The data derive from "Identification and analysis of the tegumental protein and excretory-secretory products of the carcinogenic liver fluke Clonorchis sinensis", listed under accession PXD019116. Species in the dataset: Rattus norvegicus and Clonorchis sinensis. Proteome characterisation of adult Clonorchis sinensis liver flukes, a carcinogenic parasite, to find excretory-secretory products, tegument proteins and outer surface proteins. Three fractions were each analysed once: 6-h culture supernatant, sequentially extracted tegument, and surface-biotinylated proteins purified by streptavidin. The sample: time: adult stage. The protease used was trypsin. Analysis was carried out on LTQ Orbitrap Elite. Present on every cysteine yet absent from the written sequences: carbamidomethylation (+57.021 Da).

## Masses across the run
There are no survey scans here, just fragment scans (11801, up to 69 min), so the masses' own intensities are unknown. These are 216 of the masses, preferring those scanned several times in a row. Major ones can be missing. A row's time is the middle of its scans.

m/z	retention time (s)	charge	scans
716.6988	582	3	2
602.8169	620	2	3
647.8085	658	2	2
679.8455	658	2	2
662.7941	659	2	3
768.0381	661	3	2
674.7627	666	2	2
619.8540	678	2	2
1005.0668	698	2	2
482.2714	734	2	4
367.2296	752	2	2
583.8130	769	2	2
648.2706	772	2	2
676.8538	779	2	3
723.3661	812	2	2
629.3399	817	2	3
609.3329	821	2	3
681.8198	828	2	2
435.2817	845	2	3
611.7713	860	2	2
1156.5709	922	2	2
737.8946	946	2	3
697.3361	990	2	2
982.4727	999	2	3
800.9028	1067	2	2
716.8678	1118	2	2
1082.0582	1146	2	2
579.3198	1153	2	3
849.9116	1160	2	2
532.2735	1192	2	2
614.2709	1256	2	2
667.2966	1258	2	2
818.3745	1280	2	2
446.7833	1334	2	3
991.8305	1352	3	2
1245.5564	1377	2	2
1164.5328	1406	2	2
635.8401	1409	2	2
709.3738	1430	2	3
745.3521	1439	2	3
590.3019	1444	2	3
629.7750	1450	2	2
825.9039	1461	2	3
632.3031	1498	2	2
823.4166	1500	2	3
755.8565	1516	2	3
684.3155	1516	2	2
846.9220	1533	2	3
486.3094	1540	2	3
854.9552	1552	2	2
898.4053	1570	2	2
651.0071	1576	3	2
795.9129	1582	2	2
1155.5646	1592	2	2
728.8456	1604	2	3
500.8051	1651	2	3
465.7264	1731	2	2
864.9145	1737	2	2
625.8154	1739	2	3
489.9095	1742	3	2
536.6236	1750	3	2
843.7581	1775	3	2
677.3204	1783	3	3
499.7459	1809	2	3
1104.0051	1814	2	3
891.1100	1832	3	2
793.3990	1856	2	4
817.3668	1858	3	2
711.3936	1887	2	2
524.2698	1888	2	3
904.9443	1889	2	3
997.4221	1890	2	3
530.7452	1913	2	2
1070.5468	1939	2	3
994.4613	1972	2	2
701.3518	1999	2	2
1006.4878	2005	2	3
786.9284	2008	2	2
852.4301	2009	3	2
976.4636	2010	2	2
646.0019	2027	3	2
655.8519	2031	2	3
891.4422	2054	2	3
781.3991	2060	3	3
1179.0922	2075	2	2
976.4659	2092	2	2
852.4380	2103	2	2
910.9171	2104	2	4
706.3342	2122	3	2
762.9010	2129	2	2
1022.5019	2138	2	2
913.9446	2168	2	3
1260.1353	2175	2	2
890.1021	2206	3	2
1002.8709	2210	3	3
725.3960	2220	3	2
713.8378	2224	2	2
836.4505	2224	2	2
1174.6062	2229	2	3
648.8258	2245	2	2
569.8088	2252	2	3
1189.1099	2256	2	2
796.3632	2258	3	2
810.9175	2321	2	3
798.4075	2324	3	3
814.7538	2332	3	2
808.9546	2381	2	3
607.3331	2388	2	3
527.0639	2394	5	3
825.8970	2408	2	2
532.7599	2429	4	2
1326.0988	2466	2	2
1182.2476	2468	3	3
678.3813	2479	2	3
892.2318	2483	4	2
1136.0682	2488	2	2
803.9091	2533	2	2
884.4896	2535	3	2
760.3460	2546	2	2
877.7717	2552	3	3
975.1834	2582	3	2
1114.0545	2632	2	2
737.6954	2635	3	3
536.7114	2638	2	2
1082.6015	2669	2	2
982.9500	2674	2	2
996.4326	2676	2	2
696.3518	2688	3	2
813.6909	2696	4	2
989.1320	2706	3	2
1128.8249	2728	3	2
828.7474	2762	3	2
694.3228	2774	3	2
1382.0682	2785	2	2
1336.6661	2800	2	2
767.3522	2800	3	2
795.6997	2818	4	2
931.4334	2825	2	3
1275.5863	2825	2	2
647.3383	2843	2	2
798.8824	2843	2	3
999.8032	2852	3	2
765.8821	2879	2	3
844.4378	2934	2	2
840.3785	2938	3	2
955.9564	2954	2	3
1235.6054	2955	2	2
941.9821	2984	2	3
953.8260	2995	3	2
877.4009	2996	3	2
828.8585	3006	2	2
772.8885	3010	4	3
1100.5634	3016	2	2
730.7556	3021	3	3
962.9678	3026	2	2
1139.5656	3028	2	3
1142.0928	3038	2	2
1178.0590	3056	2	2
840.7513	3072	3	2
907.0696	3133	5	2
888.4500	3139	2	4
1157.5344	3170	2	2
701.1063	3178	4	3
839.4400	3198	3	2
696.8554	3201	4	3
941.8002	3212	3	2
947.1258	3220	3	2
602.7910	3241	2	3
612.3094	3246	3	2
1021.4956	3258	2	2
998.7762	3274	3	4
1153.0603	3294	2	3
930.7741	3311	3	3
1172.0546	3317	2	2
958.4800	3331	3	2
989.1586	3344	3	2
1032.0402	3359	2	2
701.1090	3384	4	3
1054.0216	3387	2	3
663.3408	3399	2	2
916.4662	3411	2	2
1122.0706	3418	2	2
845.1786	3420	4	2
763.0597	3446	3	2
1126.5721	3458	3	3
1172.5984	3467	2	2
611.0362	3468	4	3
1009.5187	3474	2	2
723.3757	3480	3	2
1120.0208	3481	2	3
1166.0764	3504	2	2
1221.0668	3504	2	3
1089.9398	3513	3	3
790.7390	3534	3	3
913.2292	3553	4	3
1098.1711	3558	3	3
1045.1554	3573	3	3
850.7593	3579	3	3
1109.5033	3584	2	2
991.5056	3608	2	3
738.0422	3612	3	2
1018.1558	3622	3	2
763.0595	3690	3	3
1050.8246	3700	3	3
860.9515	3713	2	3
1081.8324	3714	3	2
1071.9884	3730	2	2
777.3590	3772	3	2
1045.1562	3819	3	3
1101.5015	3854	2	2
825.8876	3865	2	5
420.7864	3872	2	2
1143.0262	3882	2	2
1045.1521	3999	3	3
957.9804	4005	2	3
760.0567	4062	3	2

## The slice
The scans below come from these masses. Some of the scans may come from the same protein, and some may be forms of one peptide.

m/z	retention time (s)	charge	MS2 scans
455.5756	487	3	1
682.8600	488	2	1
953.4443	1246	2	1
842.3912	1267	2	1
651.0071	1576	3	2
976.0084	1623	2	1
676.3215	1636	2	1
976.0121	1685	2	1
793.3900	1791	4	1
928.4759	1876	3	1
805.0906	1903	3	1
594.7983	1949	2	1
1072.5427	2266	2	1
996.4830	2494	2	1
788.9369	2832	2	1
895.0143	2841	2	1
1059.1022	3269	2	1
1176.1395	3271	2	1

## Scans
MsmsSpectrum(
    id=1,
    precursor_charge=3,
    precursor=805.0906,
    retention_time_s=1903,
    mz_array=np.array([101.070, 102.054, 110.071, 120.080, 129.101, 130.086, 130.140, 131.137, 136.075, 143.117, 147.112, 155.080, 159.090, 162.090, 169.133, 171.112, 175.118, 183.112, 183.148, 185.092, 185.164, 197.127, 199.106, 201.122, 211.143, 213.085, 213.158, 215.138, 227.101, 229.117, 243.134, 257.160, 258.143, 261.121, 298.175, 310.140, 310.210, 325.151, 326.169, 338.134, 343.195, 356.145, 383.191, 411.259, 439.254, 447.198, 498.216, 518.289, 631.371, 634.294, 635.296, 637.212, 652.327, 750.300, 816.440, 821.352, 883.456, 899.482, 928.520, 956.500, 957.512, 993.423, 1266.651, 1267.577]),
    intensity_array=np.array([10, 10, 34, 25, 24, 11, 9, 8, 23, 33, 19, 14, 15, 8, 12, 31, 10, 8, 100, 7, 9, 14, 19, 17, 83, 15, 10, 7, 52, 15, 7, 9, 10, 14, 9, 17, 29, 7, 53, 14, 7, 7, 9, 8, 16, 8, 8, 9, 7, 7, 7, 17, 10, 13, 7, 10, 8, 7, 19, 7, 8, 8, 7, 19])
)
Sequence: GLVPIVEPEVLPDGDHDLATAQK (high, 90%)
Protein: Fructose-bisphosphate aldolase (CSKR_113606, A0A8T1MDJ1)
Peaks accounted for: 147.112: y_1, 518.289: y_5, 631.371: y_6, 883.456: y_8, 1267.577: y_12, 634.294: y_12²⁺, 171.112: b_2, 129.101: y_1-H2O, 130.086: y_1-NH3, 257.160: y_2-H2O, 258.143: y_2-NH3, 143.117: a_2, 101.070: Q immonium, 102.054: E immonium, 110.071: H immonium

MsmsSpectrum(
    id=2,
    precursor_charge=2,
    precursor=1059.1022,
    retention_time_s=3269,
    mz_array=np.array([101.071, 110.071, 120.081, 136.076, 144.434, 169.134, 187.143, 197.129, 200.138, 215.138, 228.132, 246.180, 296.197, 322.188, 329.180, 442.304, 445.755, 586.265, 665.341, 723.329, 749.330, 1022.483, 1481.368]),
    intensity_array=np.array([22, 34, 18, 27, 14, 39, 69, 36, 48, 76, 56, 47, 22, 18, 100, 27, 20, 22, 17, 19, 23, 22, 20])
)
Sequence: TLNLVLDELDLHWIPVVK (low, 40%)
Protein: Phosphoglycerate mutase (CSKR_109119, A0A8T1ML72), if the peptide is right
Peaks accounted for: 246.180: y_2, 442.304: y_4, 215.138: b_2, 329.180: b_3, 197.129: b_2-H2O, 187.143: a_2, 200.138: int(LN-CO), 228.132: int(LN), 296.197: int(PVV), 110.071: H immonium

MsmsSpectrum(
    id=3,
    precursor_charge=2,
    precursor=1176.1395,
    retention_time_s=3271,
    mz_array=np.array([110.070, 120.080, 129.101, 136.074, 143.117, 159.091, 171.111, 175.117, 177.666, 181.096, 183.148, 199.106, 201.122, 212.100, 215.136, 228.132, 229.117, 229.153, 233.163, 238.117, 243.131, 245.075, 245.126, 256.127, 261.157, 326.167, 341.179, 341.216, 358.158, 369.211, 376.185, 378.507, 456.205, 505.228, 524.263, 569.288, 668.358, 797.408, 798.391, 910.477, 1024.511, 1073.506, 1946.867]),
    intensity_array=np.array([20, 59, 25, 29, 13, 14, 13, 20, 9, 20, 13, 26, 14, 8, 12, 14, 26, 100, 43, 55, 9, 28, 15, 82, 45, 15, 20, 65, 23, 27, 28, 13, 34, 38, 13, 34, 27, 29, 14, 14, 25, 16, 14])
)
Sequence: FLDEIPDKDIVELNIPTGIPL (moderate, 70%)
Protein: Phosphoglycerate mutase (CSKR_109119, A0A8T1ML72), if the peptide is right
Peaks accounted for: 229.153: y_2, 261.157: b_2, 376.185: b_3, 505.228: b_4, 1073.506: b_9, 233.163: a_2, 238.117: int(PTG-H2O), 256.127: int(PTG), 326.167: int(IPD), 341.179: int(PDK), 341.216: int(LNI), 358.158: int(LDE), 369.211: int(IPTG), 456.205: int(PDKD), 569.288: int(PDKDI), 668.358: int(PDKDIV), 120.080: F immonium

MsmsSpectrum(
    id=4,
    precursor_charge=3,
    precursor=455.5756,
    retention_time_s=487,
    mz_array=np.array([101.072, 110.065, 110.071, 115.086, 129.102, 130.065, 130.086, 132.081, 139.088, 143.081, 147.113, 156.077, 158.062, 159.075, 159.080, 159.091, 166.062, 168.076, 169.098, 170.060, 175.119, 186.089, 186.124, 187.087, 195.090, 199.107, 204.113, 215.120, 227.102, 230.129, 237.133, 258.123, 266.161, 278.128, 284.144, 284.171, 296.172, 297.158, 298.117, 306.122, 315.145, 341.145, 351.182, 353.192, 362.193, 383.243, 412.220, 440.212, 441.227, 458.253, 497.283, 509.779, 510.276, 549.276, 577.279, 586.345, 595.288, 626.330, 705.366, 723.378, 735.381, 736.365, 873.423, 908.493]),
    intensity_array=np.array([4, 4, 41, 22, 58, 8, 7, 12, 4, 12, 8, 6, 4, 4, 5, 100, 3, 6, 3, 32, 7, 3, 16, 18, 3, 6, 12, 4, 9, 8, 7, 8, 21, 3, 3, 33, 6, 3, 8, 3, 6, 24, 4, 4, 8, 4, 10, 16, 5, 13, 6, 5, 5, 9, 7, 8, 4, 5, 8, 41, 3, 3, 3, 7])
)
Sequence: AAWQGKPENVHK (very high, 99%)
Protein: Fructose-bisphosphate aldolase (CSKR_113606, A0A8T1MDJ1)
Peaks accounted for: 147.113: y_1, 284.171: y_2, 383.243: y_3, 497.283: y_4, 626.330: y_5, 723.378: y_6, 362.193: y_6²⁺, 908.493: y_8, 143.081: b_2, 129.102: y_1-H2O, 130.086: y_1-NH3, 266.161: y_2-H2O, 705.366: y_6-H2O, 509.779: y_9-H2O²⁺, 115.086: a_2, 186.089: int(QG), 186.124: int(GK), 199.107: int(PE-CO), 227.102: int(PE), 230.129: int(AW-CO), 237.133: int(VH), 258.123: int(AW), 315.145: int(WQ), 341.145: int(PEN), 412.220: int(GKPE), 440.212: int(PENV), 101.072: Q immonium, 110.071: H immonium, 159.091: W immonium, 510.276: y_9-H2O²⁺ 13C

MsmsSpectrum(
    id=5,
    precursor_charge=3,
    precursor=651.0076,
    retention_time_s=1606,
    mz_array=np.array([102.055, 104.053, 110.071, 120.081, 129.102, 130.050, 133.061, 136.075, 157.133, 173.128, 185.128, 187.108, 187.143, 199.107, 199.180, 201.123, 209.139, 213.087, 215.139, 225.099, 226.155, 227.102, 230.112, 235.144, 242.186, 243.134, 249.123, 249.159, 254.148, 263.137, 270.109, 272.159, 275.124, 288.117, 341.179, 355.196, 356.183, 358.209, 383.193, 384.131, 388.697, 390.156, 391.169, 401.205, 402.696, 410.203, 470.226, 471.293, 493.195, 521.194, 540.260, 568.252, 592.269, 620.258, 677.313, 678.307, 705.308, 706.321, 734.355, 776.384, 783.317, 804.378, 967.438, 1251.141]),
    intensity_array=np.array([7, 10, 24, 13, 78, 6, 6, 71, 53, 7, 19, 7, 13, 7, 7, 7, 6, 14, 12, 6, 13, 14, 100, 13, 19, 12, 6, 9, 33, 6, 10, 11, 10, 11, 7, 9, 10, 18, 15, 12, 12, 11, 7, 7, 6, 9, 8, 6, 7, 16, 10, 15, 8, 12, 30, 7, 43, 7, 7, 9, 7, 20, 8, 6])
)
Sequence: ALMDHHVYLEGTLLKPN (very high, 99%)
Protein: Fructose-bisphosphate aldolase (CSKR_113606, A0A8T1MDJ1)
Peaks accounted for: 133.061: y_1, 230.112: y_2, 358.209: y_3, 471.293: y_4, 185.128: b_2, 568.252: b_5, 705.308: b_6, 804.378: b_7, 402.696: b_7²⁺, 967.438: b_8, 213.087: y_2-NH3, 341.179: y_3-NH3, 157.133: a_2, 540.260: a_5, 677.313: a_6, 776.384: a_7, 187.143: int(TL-CO), 215.139: int(TL), 226.155: int(KP), 235.144: int(VY-CO), 242.186: int(LK), 243.134: int(LE), 254.148: int(GTL-H2O), 263.137: int(VY), 270.109: int(EGT-H2O), 272.159: int(GTL), 275.124: int(HH), 288.117: int(EGT), 384.131: int(MDH), 401.205: int(LEGT), 521.194: int(MDHH), 102.055: E immonium, 104.053: M immonium, 110.071: H immonium, 136.075: Y immonium

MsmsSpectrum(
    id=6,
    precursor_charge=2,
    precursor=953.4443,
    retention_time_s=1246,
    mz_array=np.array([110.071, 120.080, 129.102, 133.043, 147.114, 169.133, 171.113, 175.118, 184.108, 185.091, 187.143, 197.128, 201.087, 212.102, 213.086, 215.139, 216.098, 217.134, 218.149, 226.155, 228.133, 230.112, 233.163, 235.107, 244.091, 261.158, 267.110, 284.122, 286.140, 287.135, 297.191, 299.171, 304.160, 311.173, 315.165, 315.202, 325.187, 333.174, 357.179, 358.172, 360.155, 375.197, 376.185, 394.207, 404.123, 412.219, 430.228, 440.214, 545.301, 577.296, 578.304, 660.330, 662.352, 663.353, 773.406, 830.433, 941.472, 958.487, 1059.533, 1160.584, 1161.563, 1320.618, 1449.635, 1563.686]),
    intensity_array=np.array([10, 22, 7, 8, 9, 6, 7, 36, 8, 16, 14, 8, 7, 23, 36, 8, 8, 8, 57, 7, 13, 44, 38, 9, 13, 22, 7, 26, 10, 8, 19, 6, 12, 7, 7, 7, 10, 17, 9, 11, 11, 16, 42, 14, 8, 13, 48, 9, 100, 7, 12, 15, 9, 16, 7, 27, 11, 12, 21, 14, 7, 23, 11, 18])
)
Sequence: AGTLNECTTQGLDGLAER (very high, 99%)
Protein: Fructose-bisphosphate aldolase (CSKR_113606, A0A8T1MDJ1)
Peaks accounted for: 175.118: y_1, 304.160: y_2, 375.197: y_3, 545.301: y_5, 660.330: y_6, 773.406: y_7, 830.433: y_8, 958.487: y_9, 1059.533: y_10, 1160.584: y_11, 1320.618: y_12, 1449.635: y_13, 1563.686: y_14, 230.112: b_3, 287.135: y_2-NH3, 358.172: y_3-NH3, 941.472: y_9-NH3, 212.102: b_3-H2O, 325.187: b_4-H2O, 440.214: b_5-NH3, 286.140: int(GLD), 299.171: int(QGL), 404.123: int(NEC), 133.043: C(cam) immonium

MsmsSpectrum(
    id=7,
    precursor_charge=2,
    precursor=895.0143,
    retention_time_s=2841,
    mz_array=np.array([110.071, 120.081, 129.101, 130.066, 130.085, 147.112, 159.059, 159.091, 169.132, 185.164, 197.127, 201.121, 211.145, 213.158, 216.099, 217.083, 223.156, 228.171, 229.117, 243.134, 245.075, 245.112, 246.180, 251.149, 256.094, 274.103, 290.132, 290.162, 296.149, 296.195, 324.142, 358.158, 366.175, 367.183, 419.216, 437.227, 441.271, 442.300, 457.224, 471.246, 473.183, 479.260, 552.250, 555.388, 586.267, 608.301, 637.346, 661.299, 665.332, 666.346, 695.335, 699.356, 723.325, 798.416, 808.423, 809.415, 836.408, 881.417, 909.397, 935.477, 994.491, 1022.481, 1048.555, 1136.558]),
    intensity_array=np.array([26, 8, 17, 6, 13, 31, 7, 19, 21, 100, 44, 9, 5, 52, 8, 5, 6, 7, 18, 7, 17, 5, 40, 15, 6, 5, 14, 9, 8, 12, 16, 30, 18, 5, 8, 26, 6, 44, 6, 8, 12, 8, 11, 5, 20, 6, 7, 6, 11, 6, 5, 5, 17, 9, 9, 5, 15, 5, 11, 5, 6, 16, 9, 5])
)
Sequence: LVLDELDLHWIPVVK (very high, 99%)
Protein: Phosphoglycerate mutase (CSKR_109119, A0A8T1ML72)
Peaks accounted for: 147.112: y_1, 246.180: y_2, 442.300: y_4, 555.388: y_5, 213.158: b_2, 441.271: b_4, 798.416: b_7, 1048.555: b_9, 129.101: y_1-H2O, 130.085: y_1-NH3, 185.164: a_2, 296.195: int(PVV), 358.158: int(LDE), 366.175: int(DLH), 437.227: int(LHW), 457.224: int(VLDE), 473.183: int(DELD), 479.260: int(LDLH), 552.250: int(DLHW), 110.071: H immonium, 159.091: W immonium

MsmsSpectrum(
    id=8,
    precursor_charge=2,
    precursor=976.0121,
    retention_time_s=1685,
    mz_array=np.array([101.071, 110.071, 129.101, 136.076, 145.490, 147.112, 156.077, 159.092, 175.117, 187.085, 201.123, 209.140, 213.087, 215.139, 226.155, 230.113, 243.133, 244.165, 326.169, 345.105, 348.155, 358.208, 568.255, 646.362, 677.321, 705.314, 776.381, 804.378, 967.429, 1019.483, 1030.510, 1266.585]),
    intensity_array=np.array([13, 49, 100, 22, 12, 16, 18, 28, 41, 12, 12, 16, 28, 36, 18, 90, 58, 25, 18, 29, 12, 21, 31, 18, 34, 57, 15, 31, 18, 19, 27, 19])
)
The same neutral mass as scan 5, in a different charge state. The peaks in common include scan 5's b_5, b_6, b_7, b_8, y_2 and y_3.
Sequence: ALMDHHVYLEGTLLKPN (high, 90%)
Protein: Fructose-bisphosphate aldolase (CSKR_113606, A0A8T1MDJ1)
Peaks accounted for: 230.113: y_2, 358.208: y_3, 568.255: b_5, 705.314: b_6, 804.378: b_7, 967.429: b_8, 1266.585: b_11, 213.087: y_2-NH3, 776.381: a_7, 110.071: H immonium, 136.076: Y immonium

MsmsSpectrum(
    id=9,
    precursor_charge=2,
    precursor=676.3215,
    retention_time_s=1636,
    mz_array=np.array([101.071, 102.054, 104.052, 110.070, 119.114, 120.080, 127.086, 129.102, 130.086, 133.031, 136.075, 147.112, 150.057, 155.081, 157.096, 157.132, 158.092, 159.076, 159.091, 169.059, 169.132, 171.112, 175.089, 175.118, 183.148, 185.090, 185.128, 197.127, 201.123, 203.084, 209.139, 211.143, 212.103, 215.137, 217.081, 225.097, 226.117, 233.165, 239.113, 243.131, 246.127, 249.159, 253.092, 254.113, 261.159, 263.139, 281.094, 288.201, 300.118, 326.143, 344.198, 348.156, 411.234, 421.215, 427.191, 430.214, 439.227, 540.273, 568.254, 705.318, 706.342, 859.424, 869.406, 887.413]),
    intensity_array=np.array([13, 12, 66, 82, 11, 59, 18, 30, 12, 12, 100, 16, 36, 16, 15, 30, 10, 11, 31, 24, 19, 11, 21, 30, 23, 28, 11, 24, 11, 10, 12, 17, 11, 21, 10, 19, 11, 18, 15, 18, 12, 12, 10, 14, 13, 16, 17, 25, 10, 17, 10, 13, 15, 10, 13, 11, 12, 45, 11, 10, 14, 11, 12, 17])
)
Sequence: ITSHTPSYLAMM (very high, 99%)
Protein: Fructose-bisphosphate aldolase (CSKR_113606, A0A8T1MDJ1)
Peaks accounted for: 150.057: y_1, 281.094: y_2, 215.137: b_2, 439.227: b_4, 540.273: b_5, 887.413: b_8, 197.127: b_2-H2O, 421.215: b_4-H2O, 706.342: b_7-H2O, 869.406: b_8-H2O, 411.234: a_4, 859.424: a_8, 326.143: int(TSH), 427.191: int(TSHT), 104.052: M immonium, 110.070: H immonium, 136.075: Y immonium

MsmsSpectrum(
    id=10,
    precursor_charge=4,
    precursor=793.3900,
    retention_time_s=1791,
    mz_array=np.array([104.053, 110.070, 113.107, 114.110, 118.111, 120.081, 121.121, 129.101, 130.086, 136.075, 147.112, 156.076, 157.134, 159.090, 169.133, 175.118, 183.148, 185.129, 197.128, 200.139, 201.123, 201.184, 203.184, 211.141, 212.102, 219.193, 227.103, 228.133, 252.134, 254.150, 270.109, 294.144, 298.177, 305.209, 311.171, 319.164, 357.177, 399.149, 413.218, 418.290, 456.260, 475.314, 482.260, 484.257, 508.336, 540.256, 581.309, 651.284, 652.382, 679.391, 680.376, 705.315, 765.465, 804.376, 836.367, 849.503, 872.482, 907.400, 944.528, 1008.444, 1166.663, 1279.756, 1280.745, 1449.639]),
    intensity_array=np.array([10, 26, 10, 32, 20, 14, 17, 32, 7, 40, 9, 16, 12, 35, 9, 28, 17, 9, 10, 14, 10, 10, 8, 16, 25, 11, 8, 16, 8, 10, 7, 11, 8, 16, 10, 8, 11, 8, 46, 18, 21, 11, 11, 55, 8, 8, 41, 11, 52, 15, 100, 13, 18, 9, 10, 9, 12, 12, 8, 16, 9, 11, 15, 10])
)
Compared with scan 8, the neutral mass is about 1219.52 Da heavier. Recurring here: that scan's b_6 and b_7. Shifted by that mass: scan 8's y_2 to 1449.639 (y_13 here).
Sequence: ALMDHHVYLEGTLLKPNMVTAGQSCTQR (high, 90%)
Protein: Fructose-bisphosphate aldolase (CSKR_113606, A0A8T1MDJ1)
Peaks accounted for: 175.118: y_1, 651.284: y_5, 836.367: y_7, 907.400: y_8, 1008.444: y_9, 1449.639: y_13, 185.129: b_2, 705.315: b_6, 804.376: b_7, 157.134: a_2, 104.053: M immonium, 110.070: H immonium, 136.075: Y immonium

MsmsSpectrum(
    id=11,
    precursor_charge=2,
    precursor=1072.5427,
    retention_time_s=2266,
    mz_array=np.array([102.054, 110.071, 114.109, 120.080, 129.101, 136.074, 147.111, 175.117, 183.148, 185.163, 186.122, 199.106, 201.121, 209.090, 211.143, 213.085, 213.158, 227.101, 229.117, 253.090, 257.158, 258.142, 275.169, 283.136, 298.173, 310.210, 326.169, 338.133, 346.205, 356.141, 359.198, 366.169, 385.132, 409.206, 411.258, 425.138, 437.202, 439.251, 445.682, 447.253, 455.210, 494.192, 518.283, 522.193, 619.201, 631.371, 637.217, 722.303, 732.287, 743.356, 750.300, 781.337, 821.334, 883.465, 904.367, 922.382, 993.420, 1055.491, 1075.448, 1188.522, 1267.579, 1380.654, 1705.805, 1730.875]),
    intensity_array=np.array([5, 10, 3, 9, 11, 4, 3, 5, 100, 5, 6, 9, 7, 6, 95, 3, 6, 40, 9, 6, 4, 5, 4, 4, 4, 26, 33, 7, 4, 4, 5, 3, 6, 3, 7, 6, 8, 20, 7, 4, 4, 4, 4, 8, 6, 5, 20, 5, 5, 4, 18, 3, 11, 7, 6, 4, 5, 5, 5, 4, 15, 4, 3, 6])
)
Compared with scan 1, this peptide measures about 269.18 Da lighter. Shared peaks include scan 1's y_1, y_5, y_6, y_8 and y_12.
Sequence: PIVEPEVLPDGDHDLATAQK (very high, 99%)
Protein: Fructose-bisphosphate aldolase (CSKR_113606, A0A8T1MDJ1)
Peaks accounted for: 147.111: y_1, 275.169: y_2, 346.205: y_3, 447.253: y_4, 518.283: y_5, 631.371: y_6, 883.465: y_8, 1055.491: y_10, 1267.579: y_12, 1380.654: y_13, 1705.805: y_16, 211.143: b_2, 310.210: b_3, 439.251: b_4, 129.101: y_1-H2O, 257.158: y_2-H2O, 258.142: y_2-NH3, 183.148: a_2, 411.258: a_4, 185.163: int(IV-CO), 199.106: int(EP-CO), 201.121: int(VE-CO), 209.090: int(EP-H2O), 213.085: int(PD), 213.158: int(IV), 227.101: int(EP), 229.117: int(VE), 253.090: int(DH), 326.169: int(VEP), 338.133: int(EPE-H2O), 356.141: int(EPE), 385.132: int(PDGD), 425.138: int(DGDH), 455.210: int(VEPE), 522.193: int(PDGDH), 637.217: int(PDGDHD), 102.054: E immonium, 110.071: H immonium

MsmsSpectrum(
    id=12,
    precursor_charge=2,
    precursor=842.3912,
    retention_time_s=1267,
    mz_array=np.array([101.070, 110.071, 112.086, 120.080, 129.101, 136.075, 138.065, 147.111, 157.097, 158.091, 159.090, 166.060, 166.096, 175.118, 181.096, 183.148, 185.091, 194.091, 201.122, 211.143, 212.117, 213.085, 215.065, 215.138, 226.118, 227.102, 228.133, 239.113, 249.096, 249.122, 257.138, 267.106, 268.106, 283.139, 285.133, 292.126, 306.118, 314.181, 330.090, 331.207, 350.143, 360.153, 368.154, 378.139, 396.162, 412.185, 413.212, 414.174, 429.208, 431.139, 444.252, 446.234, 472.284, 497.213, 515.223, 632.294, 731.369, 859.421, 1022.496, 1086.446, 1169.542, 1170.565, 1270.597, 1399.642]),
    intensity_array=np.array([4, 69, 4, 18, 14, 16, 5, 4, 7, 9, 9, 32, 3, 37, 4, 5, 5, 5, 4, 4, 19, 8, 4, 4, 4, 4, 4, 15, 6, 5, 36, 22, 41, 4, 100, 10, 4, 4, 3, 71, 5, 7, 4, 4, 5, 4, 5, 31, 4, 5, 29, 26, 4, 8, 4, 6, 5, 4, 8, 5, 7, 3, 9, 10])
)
Sequence: FHETFYQVADDGVR (very high, 99%)
Protein: Fructose-bisphosphate aldolase (CSKR_113606, A0A8T1MDJ1)
Peaks accounted for: 175.118: y_1, 331.207: y_3, 446.234: y_4, 632.294: y_6, 731.369: y_7, 859.421: y_8, 1169.542: y_10, 1270.597: y_11, 1399.642: y_12, 285.133: b_2, 414.174: b_3, 515.223: b_4, 158.091: y_1-NH3, 314.181: y_3-NH3, 429.208: y_4-NH3, 396.162: b_3-H2O, 497.213: b_4-H2O, 257.138: a_2, 129.101: int(GV-CO), 157.097: int(GV), 228.133: int(QV), 239.113: int(HE-CO), 249.096: int(HE-H2O), 249.122: int(TF), 267.106: int(HE), 292.126: int(YQ), 350.143: int(HET-H2O), 368.154: int(HET), 412.185: int(TFY), 101.070: Q immonium, 110.071: H immonium, 112.086: R-NH3 immonium, 120.080: F immonium, 136.075: Y immonium

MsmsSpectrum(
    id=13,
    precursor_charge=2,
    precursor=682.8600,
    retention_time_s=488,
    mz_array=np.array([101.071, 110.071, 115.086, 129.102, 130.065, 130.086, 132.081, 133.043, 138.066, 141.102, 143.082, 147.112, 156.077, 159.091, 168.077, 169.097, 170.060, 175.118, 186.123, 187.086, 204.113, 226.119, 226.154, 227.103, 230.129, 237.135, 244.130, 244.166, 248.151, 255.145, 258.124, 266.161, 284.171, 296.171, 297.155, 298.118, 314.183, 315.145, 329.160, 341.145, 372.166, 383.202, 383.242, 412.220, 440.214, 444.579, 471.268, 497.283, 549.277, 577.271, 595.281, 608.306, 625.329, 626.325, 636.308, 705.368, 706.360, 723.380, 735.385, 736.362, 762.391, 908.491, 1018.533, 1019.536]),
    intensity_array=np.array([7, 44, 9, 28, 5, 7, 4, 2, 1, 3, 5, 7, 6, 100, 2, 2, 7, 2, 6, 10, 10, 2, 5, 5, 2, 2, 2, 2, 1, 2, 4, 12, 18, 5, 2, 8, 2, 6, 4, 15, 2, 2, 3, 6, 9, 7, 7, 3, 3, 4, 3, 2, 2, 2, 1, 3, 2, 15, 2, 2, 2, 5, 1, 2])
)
Same neutral mass as scan 4, in a different charge state and at about the same time. Recurring here: that scan's b_2, y_1, y_2, y_3, y_4, y_5, y_6 and y_8.
Sequence: AAWQGKPENVHK (very high, 99%)
Protein: Fructose-bisphosphate aldolase (CSKR_113606, A0A8T1MDJ1)
Peaks accounted for: 147.112: y_1, 284.171: y_2, 383.242: y_3, 497.283: y_4, 626.325: y_5, 723.380: y_6, 908.491: y_8, 143.082: b_2, 329.160: b_3, 129.102: y_1-H2O, 130.086: y_1-NH3, 266.161: y_2-H2O, 705.368: y_6-H2O, 1018.533: y_9-H2O, 115.086: a_2, 186.123: int(GK), 226.154: int(KP), 227.103: int(PE), 230.129: int(AW-CO), 237.135: int(VH), 258.124: int(AW), 314.183: int(QGK), 315.145: int(WQ), 341.145: int(PEN), 372.166: int(WQG), 412.220: int(GKPE), 440.214: int(PENV), 577.271: int(PENVH), 101.071: Q immonium, 110.071: H immonium, 159.091: W immonium

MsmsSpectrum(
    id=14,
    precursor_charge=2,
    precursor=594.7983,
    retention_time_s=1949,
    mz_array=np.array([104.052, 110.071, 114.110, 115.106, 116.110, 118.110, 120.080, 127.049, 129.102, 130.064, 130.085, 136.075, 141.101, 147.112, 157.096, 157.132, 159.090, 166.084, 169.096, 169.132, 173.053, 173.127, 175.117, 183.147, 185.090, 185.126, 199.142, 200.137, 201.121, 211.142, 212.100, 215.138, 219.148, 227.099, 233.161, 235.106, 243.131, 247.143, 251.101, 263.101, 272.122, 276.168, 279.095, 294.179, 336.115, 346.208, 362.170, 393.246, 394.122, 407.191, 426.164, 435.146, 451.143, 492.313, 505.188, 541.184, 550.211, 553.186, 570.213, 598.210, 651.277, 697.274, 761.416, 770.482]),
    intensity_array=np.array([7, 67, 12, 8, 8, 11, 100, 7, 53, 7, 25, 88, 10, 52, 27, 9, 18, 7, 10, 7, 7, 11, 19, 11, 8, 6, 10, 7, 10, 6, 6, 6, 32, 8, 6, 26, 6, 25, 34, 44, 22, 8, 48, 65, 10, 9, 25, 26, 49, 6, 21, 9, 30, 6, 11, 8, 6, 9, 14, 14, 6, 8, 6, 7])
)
Sequence: none found

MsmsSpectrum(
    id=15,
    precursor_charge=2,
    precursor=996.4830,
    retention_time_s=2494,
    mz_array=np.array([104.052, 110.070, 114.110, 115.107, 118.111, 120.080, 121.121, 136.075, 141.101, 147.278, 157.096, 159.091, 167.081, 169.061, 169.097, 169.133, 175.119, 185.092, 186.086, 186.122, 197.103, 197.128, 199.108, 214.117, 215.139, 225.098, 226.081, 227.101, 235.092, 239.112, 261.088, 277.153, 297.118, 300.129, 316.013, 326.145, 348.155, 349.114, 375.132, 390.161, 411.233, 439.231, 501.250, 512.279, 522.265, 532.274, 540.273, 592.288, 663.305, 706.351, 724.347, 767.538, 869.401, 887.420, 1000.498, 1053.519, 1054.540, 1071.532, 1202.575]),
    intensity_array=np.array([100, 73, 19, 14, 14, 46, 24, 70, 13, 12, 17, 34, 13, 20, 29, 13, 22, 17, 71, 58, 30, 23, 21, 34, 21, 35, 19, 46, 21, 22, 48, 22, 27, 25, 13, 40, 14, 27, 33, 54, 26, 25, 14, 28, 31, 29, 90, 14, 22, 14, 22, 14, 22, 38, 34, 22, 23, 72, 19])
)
Against scan 9, this peptide measures about 640.32 Da heavier. Shared peaks include that scan's b_2, b_4, b_5 and b_8.
Sequence: ITSHTPSYLAMMENANVL (high, 90%)
Protein: Fructose-bisphosphate aldolase (CSKR_113606, A0A8T1MDJ1)
Peaks accounted for: 215.139: b_2, 439.231: b_4, 540.273: b_5, 724.347: b_7, 887.420: b_8, 1000.498: b_9, 1071.532: b_10, 1202.575: b_11, 197.128: b_2-H2O, 522.265: b_5-H2O, 706.351: b_7-H2O, 869.401: b_8-H2O, 1053.519: b_10-H2O, 411.233: a_4, 512.279: a_5, 300.129: int(NAN), 326.145: int(TSH), 348.155: int(PSY), 375.132: int(MEN), 532.274: int(PSYLA), 104.052: M immonium, 110.070: H immonium, 136.075: Y immonium

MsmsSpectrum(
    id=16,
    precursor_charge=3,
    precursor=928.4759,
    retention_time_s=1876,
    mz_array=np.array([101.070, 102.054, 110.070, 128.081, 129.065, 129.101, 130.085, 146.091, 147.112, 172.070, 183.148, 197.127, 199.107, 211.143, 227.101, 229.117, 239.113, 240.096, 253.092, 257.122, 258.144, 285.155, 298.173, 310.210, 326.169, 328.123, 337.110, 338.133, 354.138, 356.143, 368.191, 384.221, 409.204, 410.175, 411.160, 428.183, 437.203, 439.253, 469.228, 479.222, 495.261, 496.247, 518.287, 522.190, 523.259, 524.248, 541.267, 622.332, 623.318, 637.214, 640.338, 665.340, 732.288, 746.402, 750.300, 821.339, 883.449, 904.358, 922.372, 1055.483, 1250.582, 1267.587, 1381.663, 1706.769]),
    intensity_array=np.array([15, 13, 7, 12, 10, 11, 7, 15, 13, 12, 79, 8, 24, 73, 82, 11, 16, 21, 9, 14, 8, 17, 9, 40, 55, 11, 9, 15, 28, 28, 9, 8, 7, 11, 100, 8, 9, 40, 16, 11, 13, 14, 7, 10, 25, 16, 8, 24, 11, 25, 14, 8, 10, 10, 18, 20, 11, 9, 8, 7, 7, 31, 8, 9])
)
Compared with scan 1, the neutral mass is about 370.16 Da heavier. The peaks in common include scan 1's y_1, y_5, y_8 and y_12. Moved by the same mass: that scan's b_2 to 541.267 (b_5 here).
Sequence: QQNGLVPIVEPEVLPDGDHDLATAQK (high, 90%)
Protein: Fructose-bisphosphate aldolase (CSKR_113606, A0A8T1MDJ1)
Peaks accounted for: 147.112: y_1, 518.287: y_5, 746.402: y_7, 883.449: y_8, 1055.483: y_10, 1267.587: y_12, 257.122: b_2, 428.183: b_4, 541.267: b_5, 640.338: b_6, 129.101: y_1-H2O, 130.085: y_1-NH3, 258.144: y_2-NH3, 1250.582: y_12-NH3, 239.113: b_2-H2O, 240.096: b_2-NH3, 354.138: b_3-NH3, 410.175: b_4-H2O, 411.160: b_4-NH3, 523.259: b_5-H2O, 524.248: b_5-NH3, 622.332: b_6-H2O, 623.318: b_6-NH3, 101.070: a_1, 285.155: int(NGL), 310.210: int(LVP), 326.169: int(VEP), 338.133: int(EPE-H2O), 356.143: int(EPE), 384.221: int(NGLV), 439.253: int(PIVE), 522.190: int(PDGDH), 637.214: int(PDGDHD), 665.340: int(PIVEPE), 102.054: E immonium, 110.070: H immonium

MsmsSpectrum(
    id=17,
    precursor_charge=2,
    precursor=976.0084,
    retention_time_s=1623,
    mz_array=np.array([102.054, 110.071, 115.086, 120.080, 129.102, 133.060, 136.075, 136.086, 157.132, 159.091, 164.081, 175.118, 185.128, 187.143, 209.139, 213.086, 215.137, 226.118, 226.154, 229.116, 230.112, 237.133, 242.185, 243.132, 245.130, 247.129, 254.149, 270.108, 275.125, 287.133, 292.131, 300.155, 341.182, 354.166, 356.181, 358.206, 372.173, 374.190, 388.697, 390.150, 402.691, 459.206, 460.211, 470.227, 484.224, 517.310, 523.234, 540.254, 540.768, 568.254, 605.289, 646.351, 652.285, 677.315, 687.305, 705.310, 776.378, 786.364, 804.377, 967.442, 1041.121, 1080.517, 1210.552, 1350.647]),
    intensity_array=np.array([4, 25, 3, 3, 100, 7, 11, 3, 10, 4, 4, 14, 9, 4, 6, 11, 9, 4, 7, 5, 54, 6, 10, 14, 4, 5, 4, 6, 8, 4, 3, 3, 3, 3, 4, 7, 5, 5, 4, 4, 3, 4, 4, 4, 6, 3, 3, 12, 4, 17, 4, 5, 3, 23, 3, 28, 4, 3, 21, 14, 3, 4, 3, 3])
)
Same neutral mass as scan 5, in a different charge state and at about the same time. The peaks in common include that scan's b_2, b_5, b_6, b_7, b_8, y_1, y_2 and y_3.
Sequence: ALMDHHVYLEGTLLKPN (very high, 99%)
Protein: Fructose-bisphosphate aldolase (CSKR_113606, A0A8T1MDJ1)
Peaks accounted for: 133.060: y_1, 230.112: y_2, 358.206: y_3, 185.128: b_2, 568.254: b_5, 705.310: b_6, 804.377: b_7, 967.442: b_8, 484.224: b_8²⁺, 1080.517: b_9, 540.768: b_9²⁺, 605.289: b_10²⁺, 213.086: y_2-NH3, 341.182: y_3-NH3, 687.305: b_6-H2O, 786.364: b_7-H2O, 157.132: a_2, 540.254: a_5, 677.315: a_6, 187.143: int(TL-CO), 209.139: int(HV-CO), 215.137: int(TL), 226.154: int(KP), 237.133: int(HV), 242.185: int(LK), 243.132: int(LE), 245.130: int(LM), 247.129: int(HH-CO), 275.125: int(HH), 300.155: int(LEG), 374.190: int(HHV), 390.150: int(DHH), 102.054: E immonium, 110.071: H immonium, 136.075: Y immonium

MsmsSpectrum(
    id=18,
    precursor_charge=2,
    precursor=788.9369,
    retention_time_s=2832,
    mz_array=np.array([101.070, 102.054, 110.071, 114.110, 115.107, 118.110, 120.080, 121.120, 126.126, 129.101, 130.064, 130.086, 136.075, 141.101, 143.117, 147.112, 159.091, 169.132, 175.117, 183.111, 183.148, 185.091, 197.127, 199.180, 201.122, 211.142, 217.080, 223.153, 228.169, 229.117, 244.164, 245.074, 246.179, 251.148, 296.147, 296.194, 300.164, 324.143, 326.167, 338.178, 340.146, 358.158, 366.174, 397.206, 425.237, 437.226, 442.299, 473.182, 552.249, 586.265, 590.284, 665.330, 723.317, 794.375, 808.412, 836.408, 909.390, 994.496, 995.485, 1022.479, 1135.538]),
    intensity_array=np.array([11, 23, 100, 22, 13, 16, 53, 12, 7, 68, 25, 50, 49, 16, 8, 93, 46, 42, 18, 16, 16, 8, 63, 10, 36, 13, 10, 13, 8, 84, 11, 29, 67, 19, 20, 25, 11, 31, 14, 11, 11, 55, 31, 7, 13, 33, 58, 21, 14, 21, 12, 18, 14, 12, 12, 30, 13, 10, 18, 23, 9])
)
Relative to scan 7, the neutral mass is about 212.15 Da lighter. Shared peaks include that scan's y_1, y_2 and y_4. Shifted by that mass: scan 7's b_4 to 229.117 (b_2 here), b_7 to 586.265 (b_5 here), b_9 to 836.408 (b_7 here).
Sequence: LDELDLHWIPVVK (very high, 99%)
Protein: Phosphoglycerate mutase (CSKR_109119, A0A8T1ML72)
Peaks accounted for: 147.112: y_1, 246.179: y_2, 442.299: y_4, 229.117: b_2, 358.158: b_3, 586.265: b_5, 836.408: b_7, 1022.479: b_8, 129.101: y_1-H2O, 130.086: y_1-NH3, 228.169: y_2-H2O, 340.146: b_3-H2O, 201.122: a_2, 808.412: a_7, 994.496: a_8, 169.132: int(PV-CO), 183.148: int(IP-CO), 197.127: int(PV), 211.142: int(IP), 217.080: int(DE-CO), 223.153: int(LH-CO), 245.074: int(DE), 251.148: int(LH), 296.147: int(HW-CO), 296.194: int(PVV), 324.143: int(HW), 366.174: int(DLH), 437.226: int(LHW), 473.182: int(DELD), 552.249: int(DLHW), 102.054: E immonium, 110.071: H immonium, 159.091: W immonium

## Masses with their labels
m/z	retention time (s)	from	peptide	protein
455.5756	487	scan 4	AAWQGKPENVHK	Fructose-bisphosphate aldolase (A0A8T1MDJ1)
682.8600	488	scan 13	AAWQGKPENVHK	Fructose-bisphosphate aldolase (A0A8T1MDJ1)
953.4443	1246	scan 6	AGTLNECTTQGLDGLAER	Fructose-bisphosphate aldolase (A0A8T1MDJ1)
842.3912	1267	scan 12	FHETFYQVADDGVR	Fructose-bisphosphate aldolase (A0A8T1MDJ1)
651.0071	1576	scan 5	ALMDHHVYLEGTLLKPN	Fructose-bisphosphate aldolase (A0A8T1MDJ1)
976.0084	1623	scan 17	ALMDHHVYLEGTLLKPN	Fructose-bisphosphate aldolase (A0A8T1MDJ1)
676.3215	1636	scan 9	ITSHTPSYLAMM	Fructose-bisphosphate aldolase (A0A8T1MDJ1)
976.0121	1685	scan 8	ALMDHHVYLEGTLLKPN	Fructose-bisphosphate aldolase (A0A8T1MDJ1)
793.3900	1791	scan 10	ALMDHHVYLEGTLLKPNMVTAGQSCTQR	Fructose-bisphosphate aldolase (A0A8T1MDJ1)
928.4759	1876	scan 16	QQNGLVPIVEPEVLPDGDHDLATAQK	Fructose-bisphosphate aldolase (A0A8T1MDJ1)
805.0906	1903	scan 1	GLVPIVEPEVLPDGDHDLATAQK	Fructose-bisphosphate aldolase (A0A8T1MDJ1)
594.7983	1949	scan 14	unlabelled	-
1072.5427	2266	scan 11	PIVEPEVLPDGDHDLATAQK	Fructose-bisphosphate aldolase (A0A8T1MDJ1)
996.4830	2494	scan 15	ITSHTPSYLAMMENANVL	Fructose-bisphosphate aldolase (A0A8T1MDJ1)
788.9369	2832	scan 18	LDELDLHWIPVVK	Phosphoglycerate mutase (A0A8T1ML72)
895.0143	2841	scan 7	LVLDELDLHWIPVVK	Phosphoglycerate mutase (A0A8T1ML72)
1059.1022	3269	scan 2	TLNLVLDELDLHWIPVVK (only a guess)	Phosphoglycerate mutase (A0A8T1ML72), if the peptide is right
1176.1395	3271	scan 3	FLDEIPDKDIVELNIPTGIPL (uncertain)	Phosphoglycerate mutase (A0A8T1ML72), if the peptide is right

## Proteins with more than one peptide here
- Scans 1, 4, 5, 6, 8, 9, 10, 11, 12, 13, 15, 16 and 17: 10 peptides of Fructose-bisphosphate aldolase (CSKR_113606, A0A8T1MDJ1). These scans cover residues 79-92, 116-133, 153-170, 178-203, 215-242 and 311-322 of its 362 residues.
- Scans 7 and 18: 2 peptides of Phosphoglycerate mutase (CSKR_109119, A0A8T1ML72). These scans cover residues 75-89 of its 256 residues. Scans 2 and 3 may belong here too.